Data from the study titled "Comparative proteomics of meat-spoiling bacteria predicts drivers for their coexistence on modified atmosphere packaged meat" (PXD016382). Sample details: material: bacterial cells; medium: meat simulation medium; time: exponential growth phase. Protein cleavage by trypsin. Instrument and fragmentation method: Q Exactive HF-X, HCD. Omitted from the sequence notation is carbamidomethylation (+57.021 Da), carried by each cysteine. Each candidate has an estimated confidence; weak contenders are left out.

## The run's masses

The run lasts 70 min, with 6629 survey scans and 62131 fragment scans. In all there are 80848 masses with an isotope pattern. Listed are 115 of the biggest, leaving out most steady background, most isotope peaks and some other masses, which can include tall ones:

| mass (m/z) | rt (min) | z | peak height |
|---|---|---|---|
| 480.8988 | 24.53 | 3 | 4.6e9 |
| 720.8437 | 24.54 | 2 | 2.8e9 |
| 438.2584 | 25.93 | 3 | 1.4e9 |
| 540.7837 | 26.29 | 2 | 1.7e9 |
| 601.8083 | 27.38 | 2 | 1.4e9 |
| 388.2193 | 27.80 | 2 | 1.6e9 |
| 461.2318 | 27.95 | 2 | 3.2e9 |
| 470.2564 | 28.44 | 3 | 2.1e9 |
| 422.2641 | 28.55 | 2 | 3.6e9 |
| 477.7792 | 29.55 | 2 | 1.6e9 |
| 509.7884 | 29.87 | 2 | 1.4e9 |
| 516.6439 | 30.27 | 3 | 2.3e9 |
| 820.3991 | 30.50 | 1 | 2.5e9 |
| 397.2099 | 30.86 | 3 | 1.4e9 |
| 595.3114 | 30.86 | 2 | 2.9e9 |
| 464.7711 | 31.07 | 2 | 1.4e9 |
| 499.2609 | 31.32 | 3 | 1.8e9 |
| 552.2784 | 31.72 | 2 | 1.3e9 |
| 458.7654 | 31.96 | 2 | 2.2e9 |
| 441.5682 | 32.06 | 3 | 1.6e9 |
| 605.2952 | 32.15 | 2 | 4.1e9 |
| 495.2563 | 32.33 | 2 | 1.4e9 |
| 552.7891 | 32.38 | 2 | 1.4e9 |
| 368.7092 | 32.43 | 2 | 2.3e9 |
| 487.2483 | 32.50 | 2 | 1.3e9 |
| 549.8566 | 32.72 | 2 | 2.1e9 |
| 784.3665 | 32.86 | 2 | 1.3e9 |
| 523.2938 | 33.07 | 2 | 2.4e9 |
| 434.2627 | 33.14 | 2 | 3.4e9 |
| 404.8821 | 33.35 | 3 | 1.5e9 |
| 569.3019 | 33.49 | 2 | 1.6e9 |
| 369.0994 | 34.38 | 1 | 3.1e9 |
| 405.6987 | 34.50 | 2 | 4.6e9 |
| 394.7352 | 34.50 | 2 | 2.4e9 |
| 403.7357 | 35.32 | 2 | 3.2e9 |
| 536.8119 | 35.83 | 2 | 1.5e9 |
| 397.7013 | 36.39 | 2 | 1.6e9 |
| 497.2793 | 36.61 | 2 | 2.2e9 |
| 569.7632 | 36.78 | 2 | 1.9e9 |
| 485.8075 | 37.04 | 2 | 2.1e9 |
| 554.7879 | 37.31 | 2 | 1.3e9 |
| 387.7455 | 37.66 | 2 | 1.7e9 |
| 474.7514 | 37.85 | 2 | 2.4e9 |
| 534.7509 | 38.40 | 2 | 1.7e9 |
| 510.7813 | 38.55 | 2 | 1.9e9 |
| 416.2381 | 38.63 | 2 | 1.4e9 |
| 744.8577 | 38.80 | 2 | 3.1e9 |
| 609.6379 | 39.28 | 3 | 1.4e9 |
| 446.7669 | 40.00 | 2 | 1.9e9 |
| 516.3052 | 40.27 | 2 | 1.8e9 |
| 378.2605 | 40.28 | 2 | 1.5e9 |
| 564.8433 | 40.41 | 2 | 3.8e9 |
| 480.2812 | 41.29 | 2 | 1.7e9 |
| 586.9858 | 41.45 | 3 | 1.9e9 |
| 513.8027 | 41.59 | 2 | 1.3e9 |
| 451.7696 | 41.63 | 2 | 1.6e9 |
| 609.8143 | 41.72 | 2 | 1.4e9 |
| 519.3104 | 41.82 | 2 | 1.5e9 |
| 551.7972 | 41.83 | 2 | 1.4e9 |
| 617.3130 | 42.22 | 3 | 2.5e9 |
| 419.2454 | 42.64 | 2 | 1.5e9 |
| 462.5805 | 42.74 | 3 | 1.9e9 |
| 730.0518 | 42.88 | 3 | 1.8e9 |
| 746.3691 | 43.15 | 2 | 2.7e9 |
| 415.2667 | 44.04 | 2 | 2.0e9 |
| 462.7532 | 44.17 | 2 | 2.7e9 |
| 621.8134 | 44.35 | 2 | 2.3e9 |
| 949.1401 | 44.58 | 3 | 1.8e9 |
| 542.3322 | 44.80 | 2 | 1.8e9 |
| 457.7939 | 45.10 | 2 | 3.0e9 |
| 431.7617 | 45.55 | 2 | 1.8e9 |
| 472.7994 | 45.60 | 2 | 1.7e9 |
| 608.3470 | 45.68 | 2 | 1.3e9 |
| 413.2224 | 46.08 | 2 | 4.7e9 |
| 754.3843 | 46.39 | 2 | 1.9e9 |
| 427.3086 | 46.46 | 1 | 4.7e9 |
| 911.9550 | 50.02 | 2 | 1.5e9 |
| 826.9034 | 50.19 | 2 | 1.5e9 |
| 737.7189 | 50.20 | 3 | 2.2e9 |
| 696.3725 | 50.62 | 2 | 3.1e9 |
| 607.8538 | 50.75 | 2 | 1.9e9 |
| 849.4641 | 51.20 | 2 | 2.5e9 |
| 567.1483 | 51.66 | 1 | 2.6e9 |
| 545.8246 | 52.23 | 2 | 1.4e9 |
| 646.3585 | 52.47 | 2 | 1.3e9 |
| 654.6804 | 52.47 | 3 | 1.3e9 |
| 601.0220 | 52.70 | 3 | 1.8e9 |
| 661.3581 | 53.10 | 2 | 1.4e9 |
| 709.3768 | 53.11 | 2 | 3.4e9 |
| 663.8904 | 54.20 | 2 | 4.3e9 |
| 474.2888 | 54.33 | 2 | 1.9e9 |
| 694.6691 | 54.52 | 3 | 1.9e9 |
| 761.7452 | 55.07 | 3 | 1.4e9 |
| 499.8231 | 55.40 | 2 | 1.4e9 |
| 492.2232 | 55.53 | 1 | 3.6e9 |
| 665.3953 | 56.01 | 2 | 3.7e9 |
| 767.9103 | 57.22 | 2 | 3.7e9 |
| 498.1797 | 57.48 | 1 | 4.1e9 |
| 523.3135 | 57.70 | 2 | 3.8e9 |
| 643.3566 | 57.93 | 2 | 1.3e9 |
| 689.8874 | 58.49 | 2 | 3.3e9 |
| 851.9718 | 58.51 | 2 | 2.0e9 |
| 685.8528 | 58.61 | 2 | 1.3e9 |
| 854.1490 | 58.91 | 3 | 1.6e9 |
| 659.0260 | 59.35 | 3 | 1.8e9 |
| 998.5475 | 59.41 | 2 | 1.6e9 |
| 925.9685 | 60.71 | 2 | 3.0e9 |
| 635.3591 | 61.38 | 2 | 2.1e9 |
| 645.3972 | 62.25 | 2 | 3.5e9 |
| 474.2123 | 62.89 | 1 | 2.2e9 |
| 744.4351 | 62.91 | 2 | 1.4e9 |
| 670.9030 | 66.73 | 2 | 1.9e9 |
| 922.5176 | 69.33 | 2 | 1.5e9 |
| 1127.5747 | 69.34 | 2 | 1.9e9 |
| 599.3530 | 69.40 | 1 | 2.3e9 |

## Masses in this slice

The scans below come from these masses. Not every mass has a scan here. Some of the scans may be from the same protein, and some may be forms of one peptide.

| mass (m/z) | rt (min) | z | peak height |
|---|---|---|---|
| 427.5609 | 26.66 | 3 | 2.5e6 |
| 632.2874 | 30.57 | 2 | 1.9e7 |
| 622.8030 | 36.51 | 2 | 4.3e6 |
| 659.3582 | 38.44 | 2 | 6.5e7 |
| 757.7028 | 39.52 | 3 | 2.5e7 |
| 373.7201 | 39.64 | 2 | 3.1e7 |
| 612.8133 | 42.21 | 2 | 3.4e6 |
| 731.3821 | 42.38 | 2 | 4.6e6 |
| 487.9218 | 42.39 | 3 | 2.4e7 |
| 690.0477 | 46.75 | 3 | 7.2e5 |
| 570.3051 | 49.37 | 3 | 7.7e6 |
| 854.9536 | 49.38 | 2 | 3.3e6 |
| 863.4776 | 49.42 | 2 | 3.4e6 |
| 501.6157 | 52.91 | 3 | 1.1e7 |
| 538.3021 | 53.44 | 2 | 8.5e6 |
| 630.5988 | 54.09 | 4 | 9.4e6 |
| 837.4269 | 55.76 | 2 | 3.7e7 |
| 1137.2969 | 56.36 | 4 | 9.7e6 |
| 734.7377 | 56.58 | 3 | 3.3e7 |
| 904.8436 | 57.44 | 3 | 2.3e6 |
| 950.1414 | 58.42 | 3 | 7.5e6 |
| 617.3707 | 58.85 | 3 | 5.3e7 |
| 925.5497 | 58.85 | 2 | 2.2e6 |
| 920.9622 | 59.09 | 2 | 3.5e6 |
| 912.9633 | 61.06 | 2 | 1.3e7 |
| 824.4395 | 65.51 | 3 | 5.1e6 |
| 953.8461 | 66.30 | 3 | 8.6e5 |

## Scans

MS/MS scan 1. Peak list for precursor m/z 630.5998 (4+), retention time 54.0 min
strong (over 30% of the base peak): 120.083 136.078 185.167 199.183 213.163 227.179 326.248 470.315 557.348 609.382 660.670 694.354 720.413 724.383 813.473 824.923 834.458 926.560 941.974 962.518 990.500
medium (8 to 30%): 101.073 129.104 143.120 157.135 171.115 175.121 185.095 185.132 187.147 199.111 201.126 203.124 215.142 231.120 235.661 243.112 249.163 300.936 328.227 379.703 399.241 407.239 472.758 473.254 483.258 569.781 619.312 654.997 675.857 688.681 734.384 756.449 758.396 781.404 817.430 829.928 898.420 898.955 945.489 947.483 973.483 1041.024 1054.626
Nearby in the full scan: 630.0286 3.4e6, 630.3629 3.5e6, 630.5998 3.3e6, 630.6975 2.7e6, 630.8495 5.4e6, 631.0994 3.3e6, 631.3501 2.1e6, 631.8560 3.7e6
Peaks accounted for: Q immonium at 101.073, F immonium at 120.083, internal TP-CO at 171.115, y1 at 175.121, internal PS at 185.095, a2 at 185.167, internal IT-CO at 187.147, internal TP at 199.111, internal LL-CO at 199.183, b2 at 213.163, internal IT at 215.142, internal LL at 227.179, b3 at 326.248, internal LIT at 328.227, y6(2+) at 379.703, y4 at 473.254, y12(3+) at 483.258, y9(2+) at 569.781, y10(2+) at 619.312, y17(3+) at 660.670, y11(2+) at 675.857, y18(3+) at 694.354, y12(2+) at 724.383, y6 at 758.396, y13(2+) at 781.404, y14(2+) at 824.923, y16(2+) at 941.974, y17(2+) at 990.500, y18(2+) at 1041.024
Likeliest peptide: VLLITPSFSNPLVQHDERPNSR
Assignment confidence: near certain
Other possibilities: none
Probably mixed in: RLEPIFGIQNYSPVVR/3 at m/z 630.03, with b3 at 399.241, y4 at 470.315, y5 at 557.348, b5 at 609.382, y6 at 720.413, b6 at 756.449, b7 at 813.473, y7 at 834.458, b8 at 926.560, y8 at 962.518, b9 at 1054.626

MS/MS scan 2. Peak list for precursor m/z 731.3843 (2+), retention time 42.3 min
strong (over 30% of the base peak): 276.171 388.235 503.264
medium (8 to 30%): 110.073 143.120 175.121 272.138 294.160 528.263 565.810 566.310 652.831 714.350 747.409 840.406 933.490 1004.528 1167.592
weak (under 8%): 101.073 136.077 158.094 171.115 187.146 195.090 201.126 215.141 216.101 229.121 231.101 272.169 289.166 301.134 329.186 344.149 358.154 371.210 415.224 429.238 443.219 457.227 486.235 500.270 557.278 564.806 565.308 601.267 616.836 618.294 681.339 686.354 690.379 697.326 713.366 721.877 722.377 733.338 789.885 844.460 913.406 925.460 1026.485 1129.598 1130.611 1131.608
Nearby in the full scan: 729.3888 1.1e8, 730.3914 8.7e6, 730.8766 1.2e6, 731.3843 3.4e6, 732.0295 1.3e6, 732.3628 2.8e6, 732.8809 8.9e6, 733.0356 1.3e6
Peaks accounted for: H immonium at 110.073, Y immonium at 136.077, y1-NH3 at 158.094, y1 at 175.121, y2 at 276.171, b3 at 294.160, internal GHY at 358.154, internal TVVD at 415.224, b4 at 457.227, a5 at 500.270, b5 at 528.263, y11(2+) at 652.831, y12(2+) at 681.339, a6 at 686.354, b6 at 714.350, prec-H2O(2+) at 721.877, prec-H2O(2+)+i at 722.377, y7 at 747.409, y8 at 933.490, y9 at 1004.528, y10 at 1167.592
Likeliest peptide: VGHYAWGTVVDTR with an M+1 precursor
Assignment confidence: near certain
Other possibilities: none

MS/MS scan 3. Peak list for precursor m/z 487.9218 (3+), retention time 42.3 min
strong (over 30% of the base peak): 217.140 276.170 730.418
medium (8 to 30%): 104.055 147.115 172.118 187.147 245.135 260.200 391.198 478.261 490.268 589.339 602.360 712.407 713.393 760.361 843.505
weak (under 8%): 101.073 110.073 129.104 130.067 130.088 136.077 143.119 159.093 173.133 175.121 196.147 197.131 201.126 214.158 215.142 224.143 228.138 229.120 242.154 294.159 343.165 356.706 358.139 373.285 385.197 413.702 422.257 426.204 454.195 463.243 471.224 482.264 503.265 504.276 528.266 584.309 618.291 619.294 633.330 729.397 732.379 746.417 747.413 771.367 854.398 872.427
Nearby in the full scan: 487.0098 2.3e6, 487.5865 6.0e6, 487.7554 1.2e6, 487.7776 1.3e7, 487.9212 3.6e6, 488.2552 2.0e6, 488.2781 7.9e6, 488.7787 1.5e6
Peaks accounted for: H immonium at 110.073, a2 at 129.104, Y immonium at 136.077, W immonium at 159.093, y1 at 175.121, y2 at 276.170, b3 at 294.159, y3 at 391.198, y4 at 490.268, b5 at 528.266, y5 at 589.339, y7-H2O at 729.397, y7 at 747.413, b7 at 771.367, b8-H2O at 854.398
Likeliest peptide: VGHYAWGTVVDTR with an M+1 precursor
Assignment confidence: near certain
Other possibilities: none

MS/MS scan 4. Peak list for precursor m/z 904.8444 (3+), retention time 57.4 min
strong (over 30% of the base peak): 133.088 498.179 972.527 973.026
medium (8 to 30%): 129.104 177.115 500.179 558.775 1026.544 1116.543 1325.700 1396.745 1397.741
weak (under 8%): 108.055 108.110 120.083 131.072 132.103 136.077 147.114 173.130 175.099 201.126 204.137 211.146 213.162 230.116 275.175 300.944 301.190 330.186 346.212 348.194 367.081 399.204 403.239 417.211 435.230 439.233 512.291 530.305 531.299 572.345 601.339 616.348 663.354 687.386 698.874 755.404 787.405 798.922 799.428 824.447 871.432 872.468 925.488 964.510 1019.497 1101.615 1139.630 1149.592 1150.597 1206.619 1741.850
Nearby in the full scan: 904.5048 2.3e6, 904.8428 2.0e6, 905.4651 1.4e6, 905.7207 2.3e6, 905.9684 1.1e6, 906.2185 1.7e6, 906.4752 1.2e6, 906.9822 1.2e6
Peaks accounted for: none made
Likeliest peptide: not identified

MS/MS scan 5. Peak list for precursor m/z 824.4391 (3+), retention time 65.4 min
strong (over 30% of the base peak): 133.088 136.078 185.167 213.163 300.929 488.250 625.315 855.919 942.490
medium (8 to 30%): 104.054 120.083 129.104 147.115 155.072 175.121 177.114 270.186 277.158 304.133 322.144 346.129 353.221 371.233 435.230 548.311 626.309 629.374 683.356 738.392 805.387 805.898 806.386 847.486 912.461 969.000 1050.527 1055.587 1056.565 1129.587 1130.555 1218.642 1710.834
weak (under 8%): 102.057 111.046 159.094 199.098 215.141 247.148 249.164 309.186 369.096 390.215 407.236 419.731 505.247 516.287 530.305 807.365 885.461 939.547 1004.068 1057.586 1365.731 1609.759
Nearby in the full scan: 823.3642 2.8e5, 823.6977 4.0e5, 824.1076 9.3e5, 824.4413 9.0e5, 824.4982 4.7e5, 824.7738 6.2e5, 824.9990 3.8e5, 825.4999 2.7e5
Peaks accounted for: E immonium at 102.057, F immonium at 120.083, Y immonium at 136.078, y1 at 175.121, a2 at 185.167, b2 at 213.163, internal IT at 215.141, internal YL-CO at 249.164, b3 at 270.186, internal YL at 277.158, internal GTY-H2O at 304.133, internal GTY at 322.144, internal TED at 346.129, b4-H2O at 353.221, b4 at 371.233, internal GTYL at 435.230, y4 at 488.250, b5-H2O at 516.287, y5 at 625.315, b6-H2O at 629.374, y11(2+) at 683.356, y6 at 738.392, y13(2+) at 805.387, y14(2+) at 855.919, y7 at 885.461, y15(2+) at 912.461, y8 at 942.490, y16(2+) at 969.000, y17(2+) at 1050.527, y9 at 1055.587, y19(2+) at 1129.587, y10 at 1218.642, y11 at 1365.731, y13 at 1609.759, y14 at 1710.834
Likeliest peptide: LVGTYLITEDFYLGFIHPSER with an M+1 precursor
Assignment confidence: near certain
Other possibilities: none

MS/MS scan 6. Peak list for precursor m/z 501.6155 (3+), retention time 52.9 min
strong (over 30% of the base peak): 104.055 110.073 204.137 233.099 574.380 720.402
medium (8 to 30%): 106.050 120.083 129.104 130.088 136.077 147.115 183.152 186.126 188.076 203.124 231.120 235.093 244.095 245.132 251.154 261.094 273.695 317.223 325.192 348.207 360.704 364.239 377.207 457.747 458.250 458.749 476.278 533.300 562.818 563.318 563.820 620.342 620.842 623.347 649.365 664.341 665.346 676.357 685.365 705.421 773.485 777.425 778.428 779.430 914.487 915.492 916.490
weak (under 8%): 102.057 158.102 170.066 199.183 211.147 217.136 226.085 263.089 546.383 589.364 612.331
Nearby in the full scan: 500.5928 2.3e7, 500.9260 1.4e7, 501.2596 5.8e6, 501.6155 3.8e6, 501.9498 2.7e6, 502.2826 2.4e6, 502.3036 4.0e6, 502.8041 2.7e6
Peaks accounted for: none made
Likeliest peptide: unknown

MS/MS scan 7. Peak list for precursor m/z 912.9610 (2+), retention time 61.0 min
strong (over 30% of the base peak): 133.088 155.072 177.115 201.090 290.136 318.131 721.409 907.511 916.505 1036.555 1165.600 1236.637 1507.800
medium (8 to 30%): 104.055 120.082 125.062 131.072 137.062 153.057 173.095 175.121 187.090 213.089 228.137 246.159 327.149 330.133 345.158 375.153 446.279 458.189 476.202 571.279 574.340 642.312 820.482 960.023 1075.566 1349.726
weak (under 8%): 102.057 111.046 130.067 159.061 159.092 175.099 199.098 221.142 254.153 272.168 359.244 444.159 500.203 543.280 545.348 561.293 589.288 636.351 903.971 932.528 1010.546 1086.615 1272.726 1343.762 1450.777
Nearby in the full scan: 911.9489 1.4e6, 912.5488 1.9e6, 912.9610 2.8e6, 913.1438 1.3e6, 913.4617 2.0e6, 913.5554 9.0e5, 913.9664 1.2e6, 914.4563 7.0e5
Peaks accounted for: E immonium at 102.057, M immonium at 104.055, F immonium at 120.082, W immonium at 159.092, internal AE-CO at 173.095, y1 at 175.121, internal AE at 201.090, y2 at 246.159, a2 at 290.136, b2 at 318.131, internal WGT-H2O at 327.149, internal AEE at 330.133, internal WGT at 345.158, y3 at 359.244, b3 at 375.153, y4 at 446.279, b4-H2O at 458.189, b4 at 476.202, a5 at 561.293, b5-H2O at 571.279, y5 at 574.340, b5 at 589.288, b6-H2O at 642.312, y6 at 721.409, y7 at 820.482, y8 at 907.511, y9 at 1036.555, y10 at 1165.600, y11 at 1236.637, y12 at 1349.726, y13 at 1450.777, y14 at 1507.800
Likeliest peptide: MWGTLAEESVFQSIAR
Assignment confidence: near certain
Other possibilities: none

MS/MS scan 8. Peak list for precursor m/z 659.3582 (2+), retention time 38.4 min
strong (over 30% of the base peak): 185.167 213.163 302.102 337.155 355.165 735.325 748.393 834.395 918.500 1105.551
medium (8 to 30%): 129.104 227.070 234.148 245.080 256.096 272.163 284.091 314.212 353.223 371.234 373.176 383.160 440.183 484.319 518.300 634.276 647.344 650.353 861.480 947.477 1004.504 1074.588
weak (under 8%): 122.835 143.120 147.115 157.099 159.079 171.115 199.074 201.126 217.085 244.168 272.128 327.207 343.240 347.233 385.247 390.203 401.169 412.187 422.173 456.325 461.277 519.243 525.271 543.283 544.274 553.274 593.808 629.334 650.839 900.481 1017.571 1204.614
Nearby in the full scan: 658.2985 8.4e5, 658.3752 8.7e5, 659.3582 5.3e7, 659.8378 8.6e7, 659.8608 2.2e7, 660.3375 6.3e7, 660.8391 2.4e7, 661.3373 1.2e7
Peaks accounted for: y1-H2O at 129.104, internal GI-CO at 143.120, y1 at 147.115, internal TG at 159.079, internal GI at 171.115, a2 at 185.167, internal TD-H2O at 199.074, internal VT at 201.126, b2 at 213.163, internal TD at 217.085, internal TGI at 272.163, b3 at 314.212, a4 at 343.240, b4-H2O at 353.223, b4 at 371.234, y3-NH3 at 373.176, y3 at 390.203, a5 at 456.325, b5 at 484.319, y4 at 519.243, y10-H2O(2+) at 544.274, y10(2+) at 553.274, y11-H2O(2+) at 593.808, y5 at 634.276, prec-H2O(2+) at 650.353, prec-NH3(2+) at 650.839, y6 at 735.325, y7 at 834.395, y8 at 947.477, y9 at 1004.504, y10 at 1105.551, y11 at 1204.614
Likeliest peptide: IVTGIVTDENEK
Assignment confidence: near certain
Other possibilities: none
Probably mixed in: EDGVGITEGNLSK/2 at m/z 659.84, with y2 at 234.148, b2 at 245.080, b3 at 302.102, y3 at 347.233, b4 at 401.169, y4 at 461.277, y5 at 518.300, y6 at 647.344, y7 at 748.393, y8 at 861.480, y9 at 918.500, y10 at 1017.571, y11 at 1074.588

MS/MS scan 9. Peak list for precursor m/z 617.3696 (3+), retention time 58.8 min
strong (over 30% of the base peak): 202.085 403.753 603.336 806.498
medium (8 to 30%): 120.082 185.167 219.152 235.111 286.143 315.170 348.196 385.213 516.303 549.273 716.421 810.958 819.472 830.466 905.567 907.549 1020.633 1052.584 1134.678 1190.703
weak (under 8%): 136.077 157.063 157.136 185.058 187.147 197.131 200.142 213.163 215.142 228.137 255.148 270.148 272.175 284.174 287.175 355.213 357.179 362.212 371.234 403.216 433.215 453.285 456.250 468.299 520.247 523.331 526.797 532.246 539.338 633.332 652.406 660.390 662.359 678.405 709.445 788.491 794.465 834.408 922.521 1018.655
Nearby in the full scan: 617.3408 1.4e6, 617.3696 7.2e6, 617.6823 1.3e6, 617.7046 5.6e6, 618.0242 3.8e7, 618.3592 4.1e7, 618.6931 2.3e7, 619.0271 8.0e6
Peaks accounted for: a2 at 185.167, b2 at 213.163, y2-NH3 at 255.148, y2 at 272.175, internal DGL at 286.143, y3 at 403.216, y4 at 516.303, y5 at 603.336, y6 at 716.421, b8 at 794.465, y15-NH3(2+) at 810.958, y15(2+) at 819.472, y7 at 830.466, b9 at 907.549, b10 at 1020.633, b11 at 1134.678
Likeliest peptide: VIGVRPDGLLNISLMPR
Assignment confidence: near certain
Other possibilities: none
Probably mixed in: SNIYAIGDIVPGLALAHK/3 at m/z 618.02, with b2 at 202.085, y2 at 284.174, b3 at 315.170, y3 at 355.213, y4 at 468.299, y5 at 539.338, b5 at 549.273, b6 at 662.359, y7 at 709.445, y8 at 806.498, b8 at 834.408, y9 at 905.567, y10 at 1018.655, y12 at 1190.703

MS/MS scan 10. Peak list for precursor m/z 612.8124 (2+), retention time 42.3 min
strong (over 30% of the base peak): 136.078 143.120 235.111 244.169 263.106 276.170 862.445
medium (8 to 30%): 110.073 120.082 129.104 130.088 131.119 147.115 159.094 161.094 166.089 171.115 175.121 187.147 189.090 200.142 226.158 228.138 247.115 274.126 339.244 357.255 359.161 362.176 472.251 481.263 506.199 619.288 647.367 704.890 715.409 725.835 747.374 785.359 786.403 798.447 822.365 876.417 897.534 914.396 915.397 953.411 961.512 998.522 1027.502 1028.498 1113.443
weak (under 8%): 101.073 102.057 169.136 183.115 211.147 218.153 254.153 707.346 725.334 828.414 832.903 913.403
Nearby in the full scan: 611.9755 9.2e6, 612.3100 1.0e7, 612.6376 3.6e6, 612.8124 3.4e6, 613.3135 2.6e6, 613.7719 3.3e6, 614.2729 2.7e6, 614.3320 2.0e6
Peaks accounted for: Q immonium at 101.073, E immonium at 102.057, F immonium at 120.082, y1-H2O at 129.104, y1-NH3 at 130.088, y1 at 147.115, y2-H2O at 226.158, a2 at 235.111, y2 at 244.169, b2 at 263.106, y3-H2O at 339.244, y3 at 357.255, internal TQE at 359.161, b3 at 362.176, y8(2+) at 481.263, internal M[Oxidation]TQE at 506.199, y6 at 715.409, y7-CH4SO at 798.447, y7 at 862.445, y8 at 961.512
Likeliest peptide: DFVM[Oxidation]TQEIPK with an M+1 precursor
Assignment confidence: near certain
Other possibilities: none

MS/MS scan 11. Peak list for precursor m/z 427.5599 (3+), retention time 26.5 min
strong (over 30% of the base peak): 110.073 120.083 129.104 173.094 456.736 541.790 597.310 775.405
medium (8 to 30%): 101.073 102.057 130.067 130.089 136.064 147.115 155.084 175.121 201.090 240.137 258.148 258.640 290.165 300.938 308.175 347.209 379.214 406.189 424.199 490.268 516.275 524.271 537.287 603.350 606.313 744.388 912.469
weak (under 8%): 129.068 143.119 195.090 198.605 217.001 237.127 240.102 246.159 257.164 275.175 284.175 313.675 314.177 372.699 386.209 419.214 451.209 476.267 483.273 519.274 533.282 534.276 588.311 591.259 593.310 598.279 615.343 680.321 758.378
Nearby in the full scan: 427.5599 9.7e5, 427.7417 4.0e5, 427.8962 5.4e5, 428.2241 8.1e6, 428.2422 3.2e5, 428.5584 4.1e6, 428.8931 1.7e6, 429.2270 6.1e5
Peaks accounted for: Q immonium at 101.073, H immonium at 110.073, F immonium at 120.083, y1-H2O at 129.104, y1-NH3 at 130.089, y1 at 147.115, b2 at 195.090, y2 at 284.175, y6(2+) at 372.699, b4-H2O at 406.189, b4 at 424.199, internal NAQH at 451.209, y4 at 483.273, b5-H2O at 519.274, b5 at 537.287, y6 at 744.388
Likeliest peptide: HGQTLFNAQHK
Assignment confidence: near certain
Other possibilities: none
Probably mixed in: AEGIHGDLSQQK/3 at m/z 428.22, with b2 at 201.090, y2 at 275.175, y4 at 490.268, y5 at 603.350, y7 at 775.405, y8 at 912.469

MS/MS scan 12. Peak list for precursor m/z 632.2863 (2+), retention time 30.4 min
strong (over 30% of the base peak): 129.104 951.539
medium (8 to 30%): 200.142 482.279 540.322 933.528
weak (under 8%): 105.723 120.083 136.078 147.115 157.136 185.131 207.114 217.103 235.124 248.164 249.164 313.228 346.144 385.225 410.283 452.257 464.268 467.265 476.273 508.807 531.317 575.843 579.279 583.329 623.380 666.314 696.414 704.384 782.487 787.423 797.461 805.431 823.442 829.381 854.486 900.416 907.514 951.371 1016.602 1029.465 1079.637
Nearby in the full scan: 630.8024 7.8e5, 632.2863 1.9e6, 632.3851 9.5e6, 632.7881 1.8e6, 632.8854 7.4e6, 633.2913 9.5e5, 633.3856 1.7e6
Peaks accounted for: F immonium at 120.083, Y immonium at 136.078, a2 at 207.114, b2-H2O at 217.103, b3-H2O at 346.144, y5 at 579.279, y6 at 666.314, y7 at 829.381, y8 at 900.416, y9 at 1029.465
Likeliest peptide: FSEAYSSTSER
Assignment confidence: very likely
Other possibilities: none

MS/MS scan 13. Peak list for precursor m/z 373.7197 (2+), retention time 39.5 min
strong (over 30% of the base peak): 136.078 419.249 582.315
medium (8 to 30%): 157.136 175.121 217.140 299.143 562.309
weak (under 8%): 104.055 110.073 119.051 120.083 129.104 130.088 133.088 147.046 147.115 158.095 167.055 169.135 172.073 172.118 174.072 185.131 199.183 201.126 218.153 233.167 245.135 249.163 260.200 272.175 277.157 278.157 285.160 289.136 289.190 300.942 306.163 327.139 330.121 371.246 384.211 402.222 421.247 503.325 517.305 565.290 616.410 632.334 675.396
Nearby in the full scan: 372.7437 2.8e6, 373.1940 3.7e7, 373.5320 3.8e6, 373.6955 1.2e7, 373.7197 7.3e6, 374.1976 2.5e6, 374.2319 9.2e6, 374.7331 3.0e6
Peaks accounted for: M immonium at 104.055, y1-H2O at 129.104, y1-NH3 at 130.088, y1 at 147.115, a2 at 157.136, b2 at 185.131, y2 at 278.157, internal LGN at 285.160, y5 at 562.309, b6-H2O at 582.315, y6 at 675.396
Likeliest peptide: ALGNLMK
Assignment confidence: very likely
Other possibilities: none

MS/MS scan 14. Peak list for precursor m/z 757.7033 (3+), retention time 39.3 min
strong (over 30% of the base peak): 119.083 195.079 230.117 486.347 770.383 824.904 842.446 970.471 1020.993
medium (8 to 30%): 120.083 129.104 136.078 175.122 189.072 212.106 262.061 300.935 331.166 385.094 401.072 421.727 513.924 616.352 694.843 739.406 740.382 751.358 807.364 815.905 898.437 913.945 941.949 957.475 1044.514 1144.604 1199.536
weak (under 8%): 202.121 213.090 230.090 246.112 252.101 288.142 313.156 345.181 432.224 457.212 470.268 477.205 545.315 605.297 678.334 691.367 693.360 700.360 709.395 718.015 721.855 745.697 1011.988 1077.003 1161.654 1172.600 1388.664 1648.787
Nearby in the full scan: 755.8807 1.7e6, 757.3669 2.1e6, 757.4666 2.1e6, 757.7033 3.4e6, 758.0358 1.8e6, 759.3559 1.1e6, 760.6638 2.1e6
Peaks accounted for: F immonium at 120.083, Y immonium at 136.078, y1 at 175.122, a2 at 202.121, b2-H2O at 212.106, b2-NH3 at 213.090, b2 at 230.117, internal TGS at 246.112, b3-H2O at 313.156, b3 at 331.166, internal TDK at 345.181, y7(2+) at 421.727, y3 at 432.224, b5-H2O at 457.212, internal PYTD at 477.205, y4 at 545.315, internal PYTDK at 605.297, y5 at 616.352, y12(2+) at 694.843, prec-H2O(3+) at 751.358, y14-H2O(2+) at 815.905, y14(2+) at 824.904, y7 at 842.446, y15(2+) at 898.437, y16(2+) at 941.949, y8 at 957.475, y17(2+) at 970.471, y18-H2O(2+) at 1011.988, y18(2+) at 1020.993, y9 at 1044.514, y10 at 1172.600, y12 at 1388.664, y14 at 1648.787
Likeliest peptide: TQTGSFPYTDKSDPEAIQER with an M+1 precursor
Assignment confidence: near certain
Other possibilities: none

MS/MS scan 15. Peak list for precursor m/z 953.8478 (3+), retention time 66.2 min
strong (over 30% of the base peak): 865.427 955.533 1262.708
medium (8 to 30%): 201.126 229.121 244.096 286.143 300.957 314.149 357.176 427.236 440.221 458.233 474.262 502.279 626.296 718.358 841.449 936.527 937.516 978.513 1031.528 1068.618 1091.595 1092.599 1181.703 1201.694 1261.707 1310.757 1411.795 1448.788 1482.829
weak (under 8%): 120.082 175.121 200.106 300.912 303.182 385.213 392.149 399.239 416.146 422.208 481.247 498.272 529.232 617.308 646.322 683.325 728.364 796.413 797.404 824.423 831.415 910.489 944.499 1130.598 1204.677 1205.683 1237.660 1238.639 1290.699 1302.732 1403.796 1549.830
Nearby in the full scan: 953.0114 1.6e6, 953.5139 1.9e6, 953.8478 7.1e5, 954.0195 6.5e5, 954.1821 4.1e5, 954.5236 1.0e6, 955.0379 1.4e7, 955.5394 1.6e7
Peaks accounted for: F immonium at 120.082, a2 at 201.126, b2 at 229.121, b3 at 286.143, b4 at 385.213, y4 at 474.262, b7-H2O at 728.364, y7 at 831.415, b8-H2O at 841.449, y8 at 944.499, y9 at 1031.528, y10 at 1130.598, y22(2+) at 1237.660
Likeliest peptide: DLGVFVDIGLPDKEMVVSLDELPTEK with an M+1 precursor
Assignment confidence: very likely
Other possibilities: none

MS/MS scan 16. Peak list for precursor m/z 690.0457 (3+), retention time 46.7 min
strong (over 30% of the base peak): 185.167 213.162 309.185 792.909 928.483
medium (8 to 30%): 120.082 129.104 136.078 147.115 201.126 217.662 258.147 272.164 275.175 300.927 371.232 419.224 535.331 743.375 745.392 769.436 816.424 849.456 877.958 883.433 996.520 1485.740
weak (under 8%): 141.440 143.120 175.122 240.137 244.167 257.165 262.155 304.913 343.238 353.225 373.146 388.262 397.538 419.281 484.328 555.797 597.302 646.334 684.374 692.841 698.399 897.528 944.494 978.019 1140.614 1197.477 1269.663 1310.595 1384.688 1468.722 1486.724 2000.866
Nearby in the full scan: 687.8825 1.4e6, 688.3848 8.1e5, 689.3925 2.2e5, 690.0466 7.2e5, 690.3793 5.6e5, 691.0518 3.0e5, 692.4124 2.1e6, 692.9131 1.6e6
Relative to scan 8, this peptide measures about 750.41 Da heavier. The peaks in common include scan 8's b2, b4, b5 and y1. Shifted by that mass, divided by the ion's charge: scan 8's y3 to 1140.614 (y9 here), y4 to 1269.663 (y10 here), y5 to 1384.688 (y11 here), y6 to 1485.740 (y12 here), y10(2+) to 928.483 (y16(2+) here).
Peaks accounted for: F immonium at 120.082, y1-H2O at 129.104, Y immonium at 136.078, y1 at 147.115, a2 at 185.167, internal VT at 201.126, b2 at 213.162, y2-H2O at 257.165, y2-NH3 at 258.147, internal TGI at 272.164, y2 at 275.175, a4 at 343.238, b4-H2O at 353.225, b4 at 371.232, y3 at 388.262, b5 at 484.328, y4 at 535.331, prec-NH3(3+) at 684.374, y11(2+) at 692.841, y5 at 698.399, y12(2+) at 743.375, y6 at 769.436, y13(2+) at 792.909, y14(2+) at 849.456, y15(2+) at 877.958, y7 at 897.528, y16(2+) at 928.483, y17(2+) at 978.019, y9 at 1140.614, y10 at 1269.663, y11 at 1384.688, y12-NH3 at 1468.722, y12 at 1485.740
Likeliest peptide: IVTGIVTDENEKAYFIQK
Assignment confidence: near certain
Other possibilities: none

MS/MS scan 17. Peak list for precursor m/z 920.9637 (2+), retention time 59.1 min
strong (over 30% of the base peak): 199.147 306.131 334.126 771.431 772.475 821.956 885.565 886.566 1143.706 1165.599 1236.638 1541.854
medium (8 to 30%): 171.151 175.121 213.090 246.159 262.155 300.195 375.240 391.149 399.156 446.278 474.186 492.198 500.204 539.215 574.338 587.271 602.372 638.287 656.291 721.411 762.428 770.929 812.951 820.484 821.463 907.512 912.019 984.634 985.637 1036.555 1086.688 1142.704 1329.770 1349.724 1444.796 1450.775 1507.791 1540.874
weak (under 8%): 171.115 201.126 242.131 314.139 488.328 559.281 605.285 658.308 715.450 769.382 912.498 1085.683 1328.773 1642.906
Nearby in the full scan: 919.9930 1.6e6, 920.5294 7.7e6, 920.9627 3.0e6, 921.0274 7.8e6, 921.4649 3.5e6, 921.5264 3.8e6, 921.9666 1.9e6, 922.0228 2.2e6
Relative to scan 7, this peptide measures about 16.01 Da heavier. Shared peaks include scan 7's y7, y8, y9, y10, y11, y12, y13 and y14. Shifted by that mass: scan 7's b3 to 391.149, b4 to 492.198, b5 to 605.285.
Peaks accounted for: y1 at 175.121, y2 at 246.159, a2 at 306.131, b2 at 334.126, b3 at 391.149, y4 at 446.278, b4-H2O at 474.186, b4 at 492.198, y5 at 574.338, b5-H2O at 587.271, b5 at 605.285, b6-H2O at 658.308, y6 at 721.411, y7 at 820.484, y8 at 907.512, y9 at 1036.555, y10 at 1165.599, y11 at 1236.638, y12 at 1349.724, y13 at 1450.775, y14 at 1507.791
Likeliest peptide: M[Oxidation]WGTLAEESVFQSIAR
Assignment confidence: near certain
Other possibilities: none
Probably mixed in: VVTPDGEGTVIGLNLLSR/2 at m/z 920.53, with b2 at 199.147, y2 at 262.155, b3 at 300.195, y3 at 375.240, y4 at 488.328, y5 at 602.372, y6 at 715.450, y7 at 772.475, y8 at 885.565, y9 at 984.634, y10 at 1085.683, y11 at 1142.704, y13 at 1328.773

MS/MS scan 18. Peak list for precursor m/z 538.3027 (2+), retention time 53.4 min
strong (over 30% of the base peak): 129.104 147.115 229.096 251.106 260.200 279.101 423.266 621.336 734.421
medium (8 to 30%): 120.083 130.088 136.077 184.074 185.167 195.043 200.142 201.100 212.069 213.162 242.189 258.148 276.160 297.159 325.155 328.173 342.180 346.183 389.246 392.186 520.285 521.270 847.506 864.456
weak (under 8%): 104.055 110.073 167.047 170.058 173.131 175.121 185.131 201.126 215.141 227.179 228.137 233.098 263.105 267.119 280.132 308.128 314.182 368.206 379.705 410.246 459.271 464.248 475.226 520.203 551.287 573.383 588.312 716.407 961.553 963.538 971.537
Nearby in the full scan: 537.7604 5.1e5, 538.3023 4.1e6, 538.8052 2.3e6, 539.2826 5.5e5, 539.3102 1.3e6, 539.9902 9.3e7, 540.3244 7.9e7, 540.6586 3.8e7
Peaks accounted for: M immonium at 104.055, y1-H2O at 129.104, y1-NH3 at 130.088, y1 at 147.115, internal NI-CO at 200.142, a2 at 201.100, b2-NH3 at 212.069, internal LT at 215.141, internal IL at 227.179, internal NI at 228.137, b2 at 229.096, internal TM at 233.098, y2-H2O at 258.148, y2 at 276.160, a3 at 314.182, b3-NH3 at 325.155, internal LTM-H2O at 328.173, b3 at 342.180, internal LTM at 346.183, y3 at 389.246, internal ILTM at 459.271, internal TMIE at 475.226, y4 at 520.285, y5 at 621.336, y6-H2O at 716.407, y6 at 734.421, y7 at 847.506, y8 at 961.553
Likeliest peptide: NNILTMIEK
Assignment confidence: near certain
Other possibilities: none

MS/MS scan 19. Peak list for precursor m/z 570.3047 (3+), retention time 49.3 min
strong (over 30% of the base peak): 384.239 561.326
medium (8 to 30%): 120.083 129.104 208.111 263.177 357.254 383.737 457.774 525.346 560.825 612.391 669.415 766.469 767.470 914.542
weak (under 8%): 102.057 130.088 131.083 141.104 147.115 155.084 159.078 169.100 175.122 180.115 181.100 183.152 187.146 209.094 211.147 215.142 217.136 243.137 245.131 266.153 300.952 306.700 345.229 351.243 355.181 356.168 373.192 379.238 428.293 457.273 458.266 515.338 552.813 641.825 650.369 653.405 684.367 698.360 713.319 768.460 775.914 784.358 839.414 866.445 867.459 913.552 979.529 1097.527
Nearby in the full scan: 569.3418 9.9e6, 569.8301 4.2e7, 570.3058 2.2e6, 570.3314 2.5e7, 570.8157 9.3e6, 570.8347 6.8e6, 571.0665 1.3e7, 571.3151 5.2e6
Peaks accounted for: E immonium at 102.057, a2 at 131.083, b2 at 159.078, y1 at 175.122, y5 at 650.369, y13(2+) at 775.914, y7 at 866.445, y8 at 979.529
Likeliest peptide: ASDTLELLTDSPYKR
Assignment confidence: very likely
Other possibilities: none

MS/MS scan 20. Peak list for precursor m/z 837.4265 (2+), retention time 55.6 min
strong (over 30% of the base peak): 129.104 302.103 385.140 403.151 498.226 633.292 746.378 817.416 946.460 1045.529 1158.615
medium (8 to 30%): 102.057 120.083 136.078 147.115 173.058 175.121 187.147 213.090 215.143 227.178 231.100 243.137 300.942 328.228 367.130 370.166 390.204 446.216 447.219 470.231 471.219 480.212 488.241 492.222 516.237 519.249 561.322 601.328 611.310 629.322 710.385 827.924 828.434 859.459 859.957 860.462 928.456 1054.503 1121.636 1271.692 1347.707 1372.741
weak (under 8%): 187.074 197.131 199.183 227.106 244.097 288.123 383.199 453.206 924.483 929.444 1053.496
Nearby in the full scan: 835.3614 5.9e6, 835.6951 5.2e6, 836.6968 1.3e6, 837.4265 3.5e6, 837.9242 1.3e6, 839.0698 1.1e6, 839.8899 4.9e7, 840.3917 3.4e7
Peaks accounted for: E immonium at 102.057, y1-H2O at 129.104, y1 at 147.115, b2 at 173.058, internal GE at 187.074, internal TI-CO at 187.147, internal TI-H2O at 197.131, internal IL-CO at 199.183, internal ET-H2O at 213.090, internal TI at 215.143, internal IL at 227.178, internal ET at 231.100, internal NE at 244.097, internal GET at 288.123, b3 at 302.103, internal TIL at 328.228, b4-H2O at 385.140, y3 at 390.204, b4 at 403.151, a5 at 488.241, b5-H2O at 498.226, b5 at 516.237, y4 at 519.249, a6 at 601.328, b6-H2O at 611.310, b6 at 629.322, y5 at 633.292, b7-H2O at 710.385, y6 at 746.378, y7 at 817.416, y8-H2O at 928.456, y8 at 946.460, y9 at 1045.529, y10 at 1158.615, y11 at 1271.692, y12 at 1372.741
Likeliest peptide: DGETILVEALNENEK
Assignment confidence: near certain
Other possibilities: none

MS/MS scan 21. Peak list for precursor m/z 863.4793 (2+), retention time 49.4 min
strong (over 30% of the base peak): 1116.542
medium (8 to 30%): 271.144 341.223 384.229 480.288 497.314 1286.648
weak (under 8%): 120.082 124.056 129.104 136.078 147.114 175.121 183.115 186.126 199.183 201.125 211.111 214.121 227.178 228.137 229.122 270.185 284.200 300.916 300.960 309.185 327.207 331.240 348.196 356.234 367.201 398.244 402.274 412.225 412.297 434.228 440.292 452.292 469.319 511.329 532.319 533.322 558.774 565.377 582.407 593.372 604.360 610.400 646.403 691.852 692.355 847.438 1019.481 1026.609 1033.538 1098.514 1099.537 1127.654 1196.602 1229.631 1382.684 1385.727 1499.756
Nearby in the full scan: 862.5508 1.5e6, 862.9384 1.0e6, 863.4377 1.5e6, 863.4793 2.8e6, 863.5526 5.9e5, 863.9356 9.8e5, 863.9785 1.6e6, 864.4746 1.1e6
Peaks accounted for: y1 at 175.121, internal NV-CO at 186.126, a2 at 199.183, internal NV at 214.121, b2 at 227.178, internal IN at 228.137, internal VGI at 270.185, internal NVG at 271.144, internal INV at 327.207, b3 at 341.223, internal INVG at 384.229, a4 at 412.297, b4 at 440.292, a5 at 469.319, b5-NH3 at 480.288, b5 at 497.314, y11(2+) at 558.774, a6 at 582.407, b6-NH3 at 593.372, b6 at 610.400, y8 at 847.438, y10 at 1019.481, y11 at 1116.542, y12 at 1229.631, y13 at 1286.648, y14 at 1385.727, y15 at 1499.756
Likeliest peptide: IINVGIPGDTTNGGLER
Assignment confidence: very likely
Other possibilities: none

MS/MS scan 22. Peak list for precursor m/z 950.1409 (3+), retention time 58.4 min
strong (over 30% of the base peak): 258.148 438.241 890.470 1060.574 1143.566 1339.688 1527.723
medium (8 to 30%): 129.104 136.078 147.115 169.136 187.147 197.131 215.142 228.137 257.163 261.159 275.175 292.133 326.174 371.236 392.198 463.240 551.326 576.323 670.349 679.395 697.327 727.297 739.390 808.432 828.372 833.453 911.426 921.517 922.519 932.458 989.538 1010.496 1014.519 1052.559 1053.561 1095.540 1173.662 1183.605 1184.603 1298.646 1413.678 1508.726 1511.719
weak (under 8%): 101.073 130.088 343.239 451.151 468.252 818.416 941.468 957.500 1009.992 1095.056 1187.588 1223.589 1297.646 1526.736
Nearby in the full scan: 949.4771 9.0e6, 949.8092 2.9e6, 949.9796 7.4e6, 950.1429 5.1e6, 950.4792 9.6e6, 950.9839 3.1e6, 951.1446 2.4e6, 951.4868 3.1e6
Peaks accounted for: Q immonium at 101.073, y1-H2O at 129.104, y1-NH3 at 130.088, Y immonium at 136.078, y1 at 147.115, b2 at 228.137, y2 at 261.159, internal PVE at 326.174, y3 at 392.198, y4 at 463.240, y5 at 576.323, y12(2+) at 670.349, y6 at 739.390, b7 at 818.416, b8 at 932.458, y8 at 957.500, b18-H2O(2+) at 1010.496, y9 at 1014.519, y10 at 1143.566, b10 at 1223.589, y12 at 1339.688, b13 at 1508.726
Likeliest peptide: LNKTETMNYQLGDPVEGFAYIAMNK with an M+1 precursor
Assignment confidence: near certain
Other possibilities: none

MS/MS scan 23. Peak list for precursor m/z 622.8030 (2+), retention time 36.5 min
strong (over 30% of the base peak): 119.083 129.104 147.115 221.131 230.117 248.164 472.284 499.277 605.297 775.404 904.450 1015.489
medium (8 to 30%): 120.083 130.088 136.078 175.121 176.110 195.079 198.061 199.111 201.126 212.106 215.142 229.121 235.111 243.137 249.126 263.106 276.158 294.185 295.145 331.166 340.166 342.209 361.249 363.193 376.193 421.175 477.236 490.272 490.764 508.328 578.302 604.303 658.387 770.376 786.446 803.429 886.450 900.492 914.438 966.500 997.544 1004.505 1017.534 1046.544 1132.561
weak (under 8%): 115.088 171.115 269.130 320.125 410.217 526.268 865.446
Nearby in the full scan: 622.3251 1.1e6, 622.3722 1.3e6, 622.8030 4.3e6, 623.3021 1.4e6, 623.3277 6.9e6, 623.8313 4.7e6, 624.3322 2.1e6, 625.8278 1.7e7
Peaks accounted for: F immonium at 120.083, y1-H2O at 129.104, y1-NH3 at 130.088, Y immonium at 136.078, y1 at 147.115, b2-H2O at 212.106, b2 at 230.117, b3 at 331.166, y3 at 363.193, y5-H2O at 605.297, y6 at 770.376, y8 at 914.438, y9 at 1015.489
Likeliest peptide: TQTGSFPYTDK
Assignment confidence: near certain
Other possibilities: none
Probably mixed in: IDIEGEQNVTK/2 at m/z 623.33, with b2 at 229.121, y2 at 248.164, b3 at 342.209, y7 at 775.404, y8 at 904.450, y9 at 1017.534, y10 at 1132.561

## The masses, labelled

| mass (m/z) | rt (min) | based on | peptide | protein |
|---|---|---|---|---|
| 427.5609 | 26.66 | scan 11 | HGQTLFNAQHK | Histidine phosphatase family protein (A0AAW9K9I2) |
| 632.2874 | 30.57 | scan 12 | FSEAYSSTSER | Histidine phosphatase family protein (A0AAW9K9I2) |
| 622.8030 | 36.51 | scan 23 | TQTGSFPYTDK | S1-like domain-containing RNA-binding protein (A0AAW9K9F3) |
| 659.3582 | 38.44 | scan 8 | IVTGIVTDENEK | S1-like domain-containing RNA-binding protein (A0AAW9K9F3) |
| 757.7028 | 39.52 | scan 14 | TQTGSFPYTDKSDPEAIQER with an M+1 precursor | S1-like domain-containing RNA-binding protein (A0AAW9K9F3) |
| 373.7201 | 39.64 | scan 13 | ALGNLMK | S1-like domain-containing RNA-binding protein (A0AAW9K9F3) |
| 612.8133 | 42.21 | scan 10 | DFVM[Oxidation]TQEIPK with an M+1 precursor | S1-like domain-containing RNA-binding protein (A0AAW9K9F3) |
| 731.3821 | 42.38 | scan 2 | VGHYAWGTVVDTR with an M+1 precursor | S1-like domain-containing RNA-binding protein (A0AAW9K9F3) |
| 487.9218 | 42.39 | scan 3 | VGHYAWGTVVDTR with an M+1 precursor | S1-like domain-containing RNA-binding protein (A0AAW9K9F3) |
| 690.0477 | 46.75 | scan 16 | IVTGIVTDENEKAYFIQK | S1-like domain-containing RNA-binding protein (A0AAW9K9F3) |
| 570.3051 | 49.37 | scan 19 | ASDTLELLTDSPYKR | Histidine phosphatase family protein (A0AAW9K9I2) |
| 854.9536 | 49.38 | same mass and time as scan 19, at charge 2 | ASDTLELLTDSPYKR | Histidine phosphatase family protein (A0AAW9K9I2) |
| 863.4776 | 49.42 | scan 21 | IINVGIPGDTTNGGLER | GDSL-type esterase/lipase family protein (A0AAW9JQN1) |
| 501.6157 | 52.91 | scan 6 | no label | - |
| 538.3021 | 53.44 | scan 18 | NNILTMIEK | GDSL-type esterase/lipase family protein (A0AAW9JQN1) |
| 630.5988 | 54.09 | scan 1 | VLLITPSFSNPLVQHDERPNSR | GDSL-type esterase/lipase family protein (A0AAW9JQN1) |
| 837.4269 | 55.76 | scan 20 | DGETILVEALNENEK | S1-like domain-containing RNA-binding protein (A0AAW9K9F3) |
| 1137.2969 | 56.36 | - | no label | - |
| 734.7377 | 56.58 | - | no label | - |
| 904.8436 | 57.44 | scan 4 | no label | - |
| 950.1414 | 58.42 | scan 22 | LNKTETMNYQLGDPVEGFAYIAMNK with an M+1 precursor | S1-like domain-containing RNA-binding protein (A0AAW9K9F3) |
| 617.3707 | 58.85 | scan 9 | VIGVRPDGLLNISLMPR | S1-like domain-containing RNA-binding protein (A0AAW9K9F3) |
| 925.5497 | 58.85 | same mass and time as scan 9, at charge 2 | VIGVRPDGLLNISLMPR | S1-like domain-containing RNA-binding protein (A0AAW9K9F3) |
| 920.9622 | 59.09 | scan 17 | M[Oxidation]WGTLAEESVFQSIAR | S1-like domain-containing RNA-binding protein (A0AAW9K9F3) |
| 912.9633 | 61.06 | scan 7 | MWGTLAEESVFQSIAR | S1-like domain-containing RNA-binding protein (A0AAW9K9F3) |
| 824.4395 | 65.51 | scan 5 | LVGTYLITEDFYLGFIHPSER with an M+1 precursor | S1-like domain-containing RNA-binding protein (A0AAW9K9F3) |
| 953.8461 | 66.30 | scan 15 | DLGVFVDIGLPDKEMVVSLDELPTEK with an M+1 precursor | S1-like domain-containing RNA-binding protein (A0AAW9K9F3) |

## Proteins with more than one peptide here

- Scans 1, 18 and 21: 3 peptides of GDSL-type esterase/lipase family protein (RAK27_09935, A0AAW9JQN1). These scans cover residues 38-54, 89-97 and 103-124 of its 185 residues.
- Scans 2, 3, 5, 7, 8, 9, 10, 13, 14, 15, 16, 17, 20, 22 and 23: 13 peptides of S1-like domain-containing RNA-binding protein (RAK27_17415, A0AAW9K9F3). These scans cover residues 8-25, 32-66, 69-81, 83-108, 130-145, 166-186, 200-216, 235-254, 265-271 and 279-293 of its 293 residues.
- Scans 11, 12 and 19: 3 peptides of Histidine phosphatase family protein (RAK27_09675, A0AAW9K9I2). These scans cover residues 9-19 and 50-75 of its 192 residues.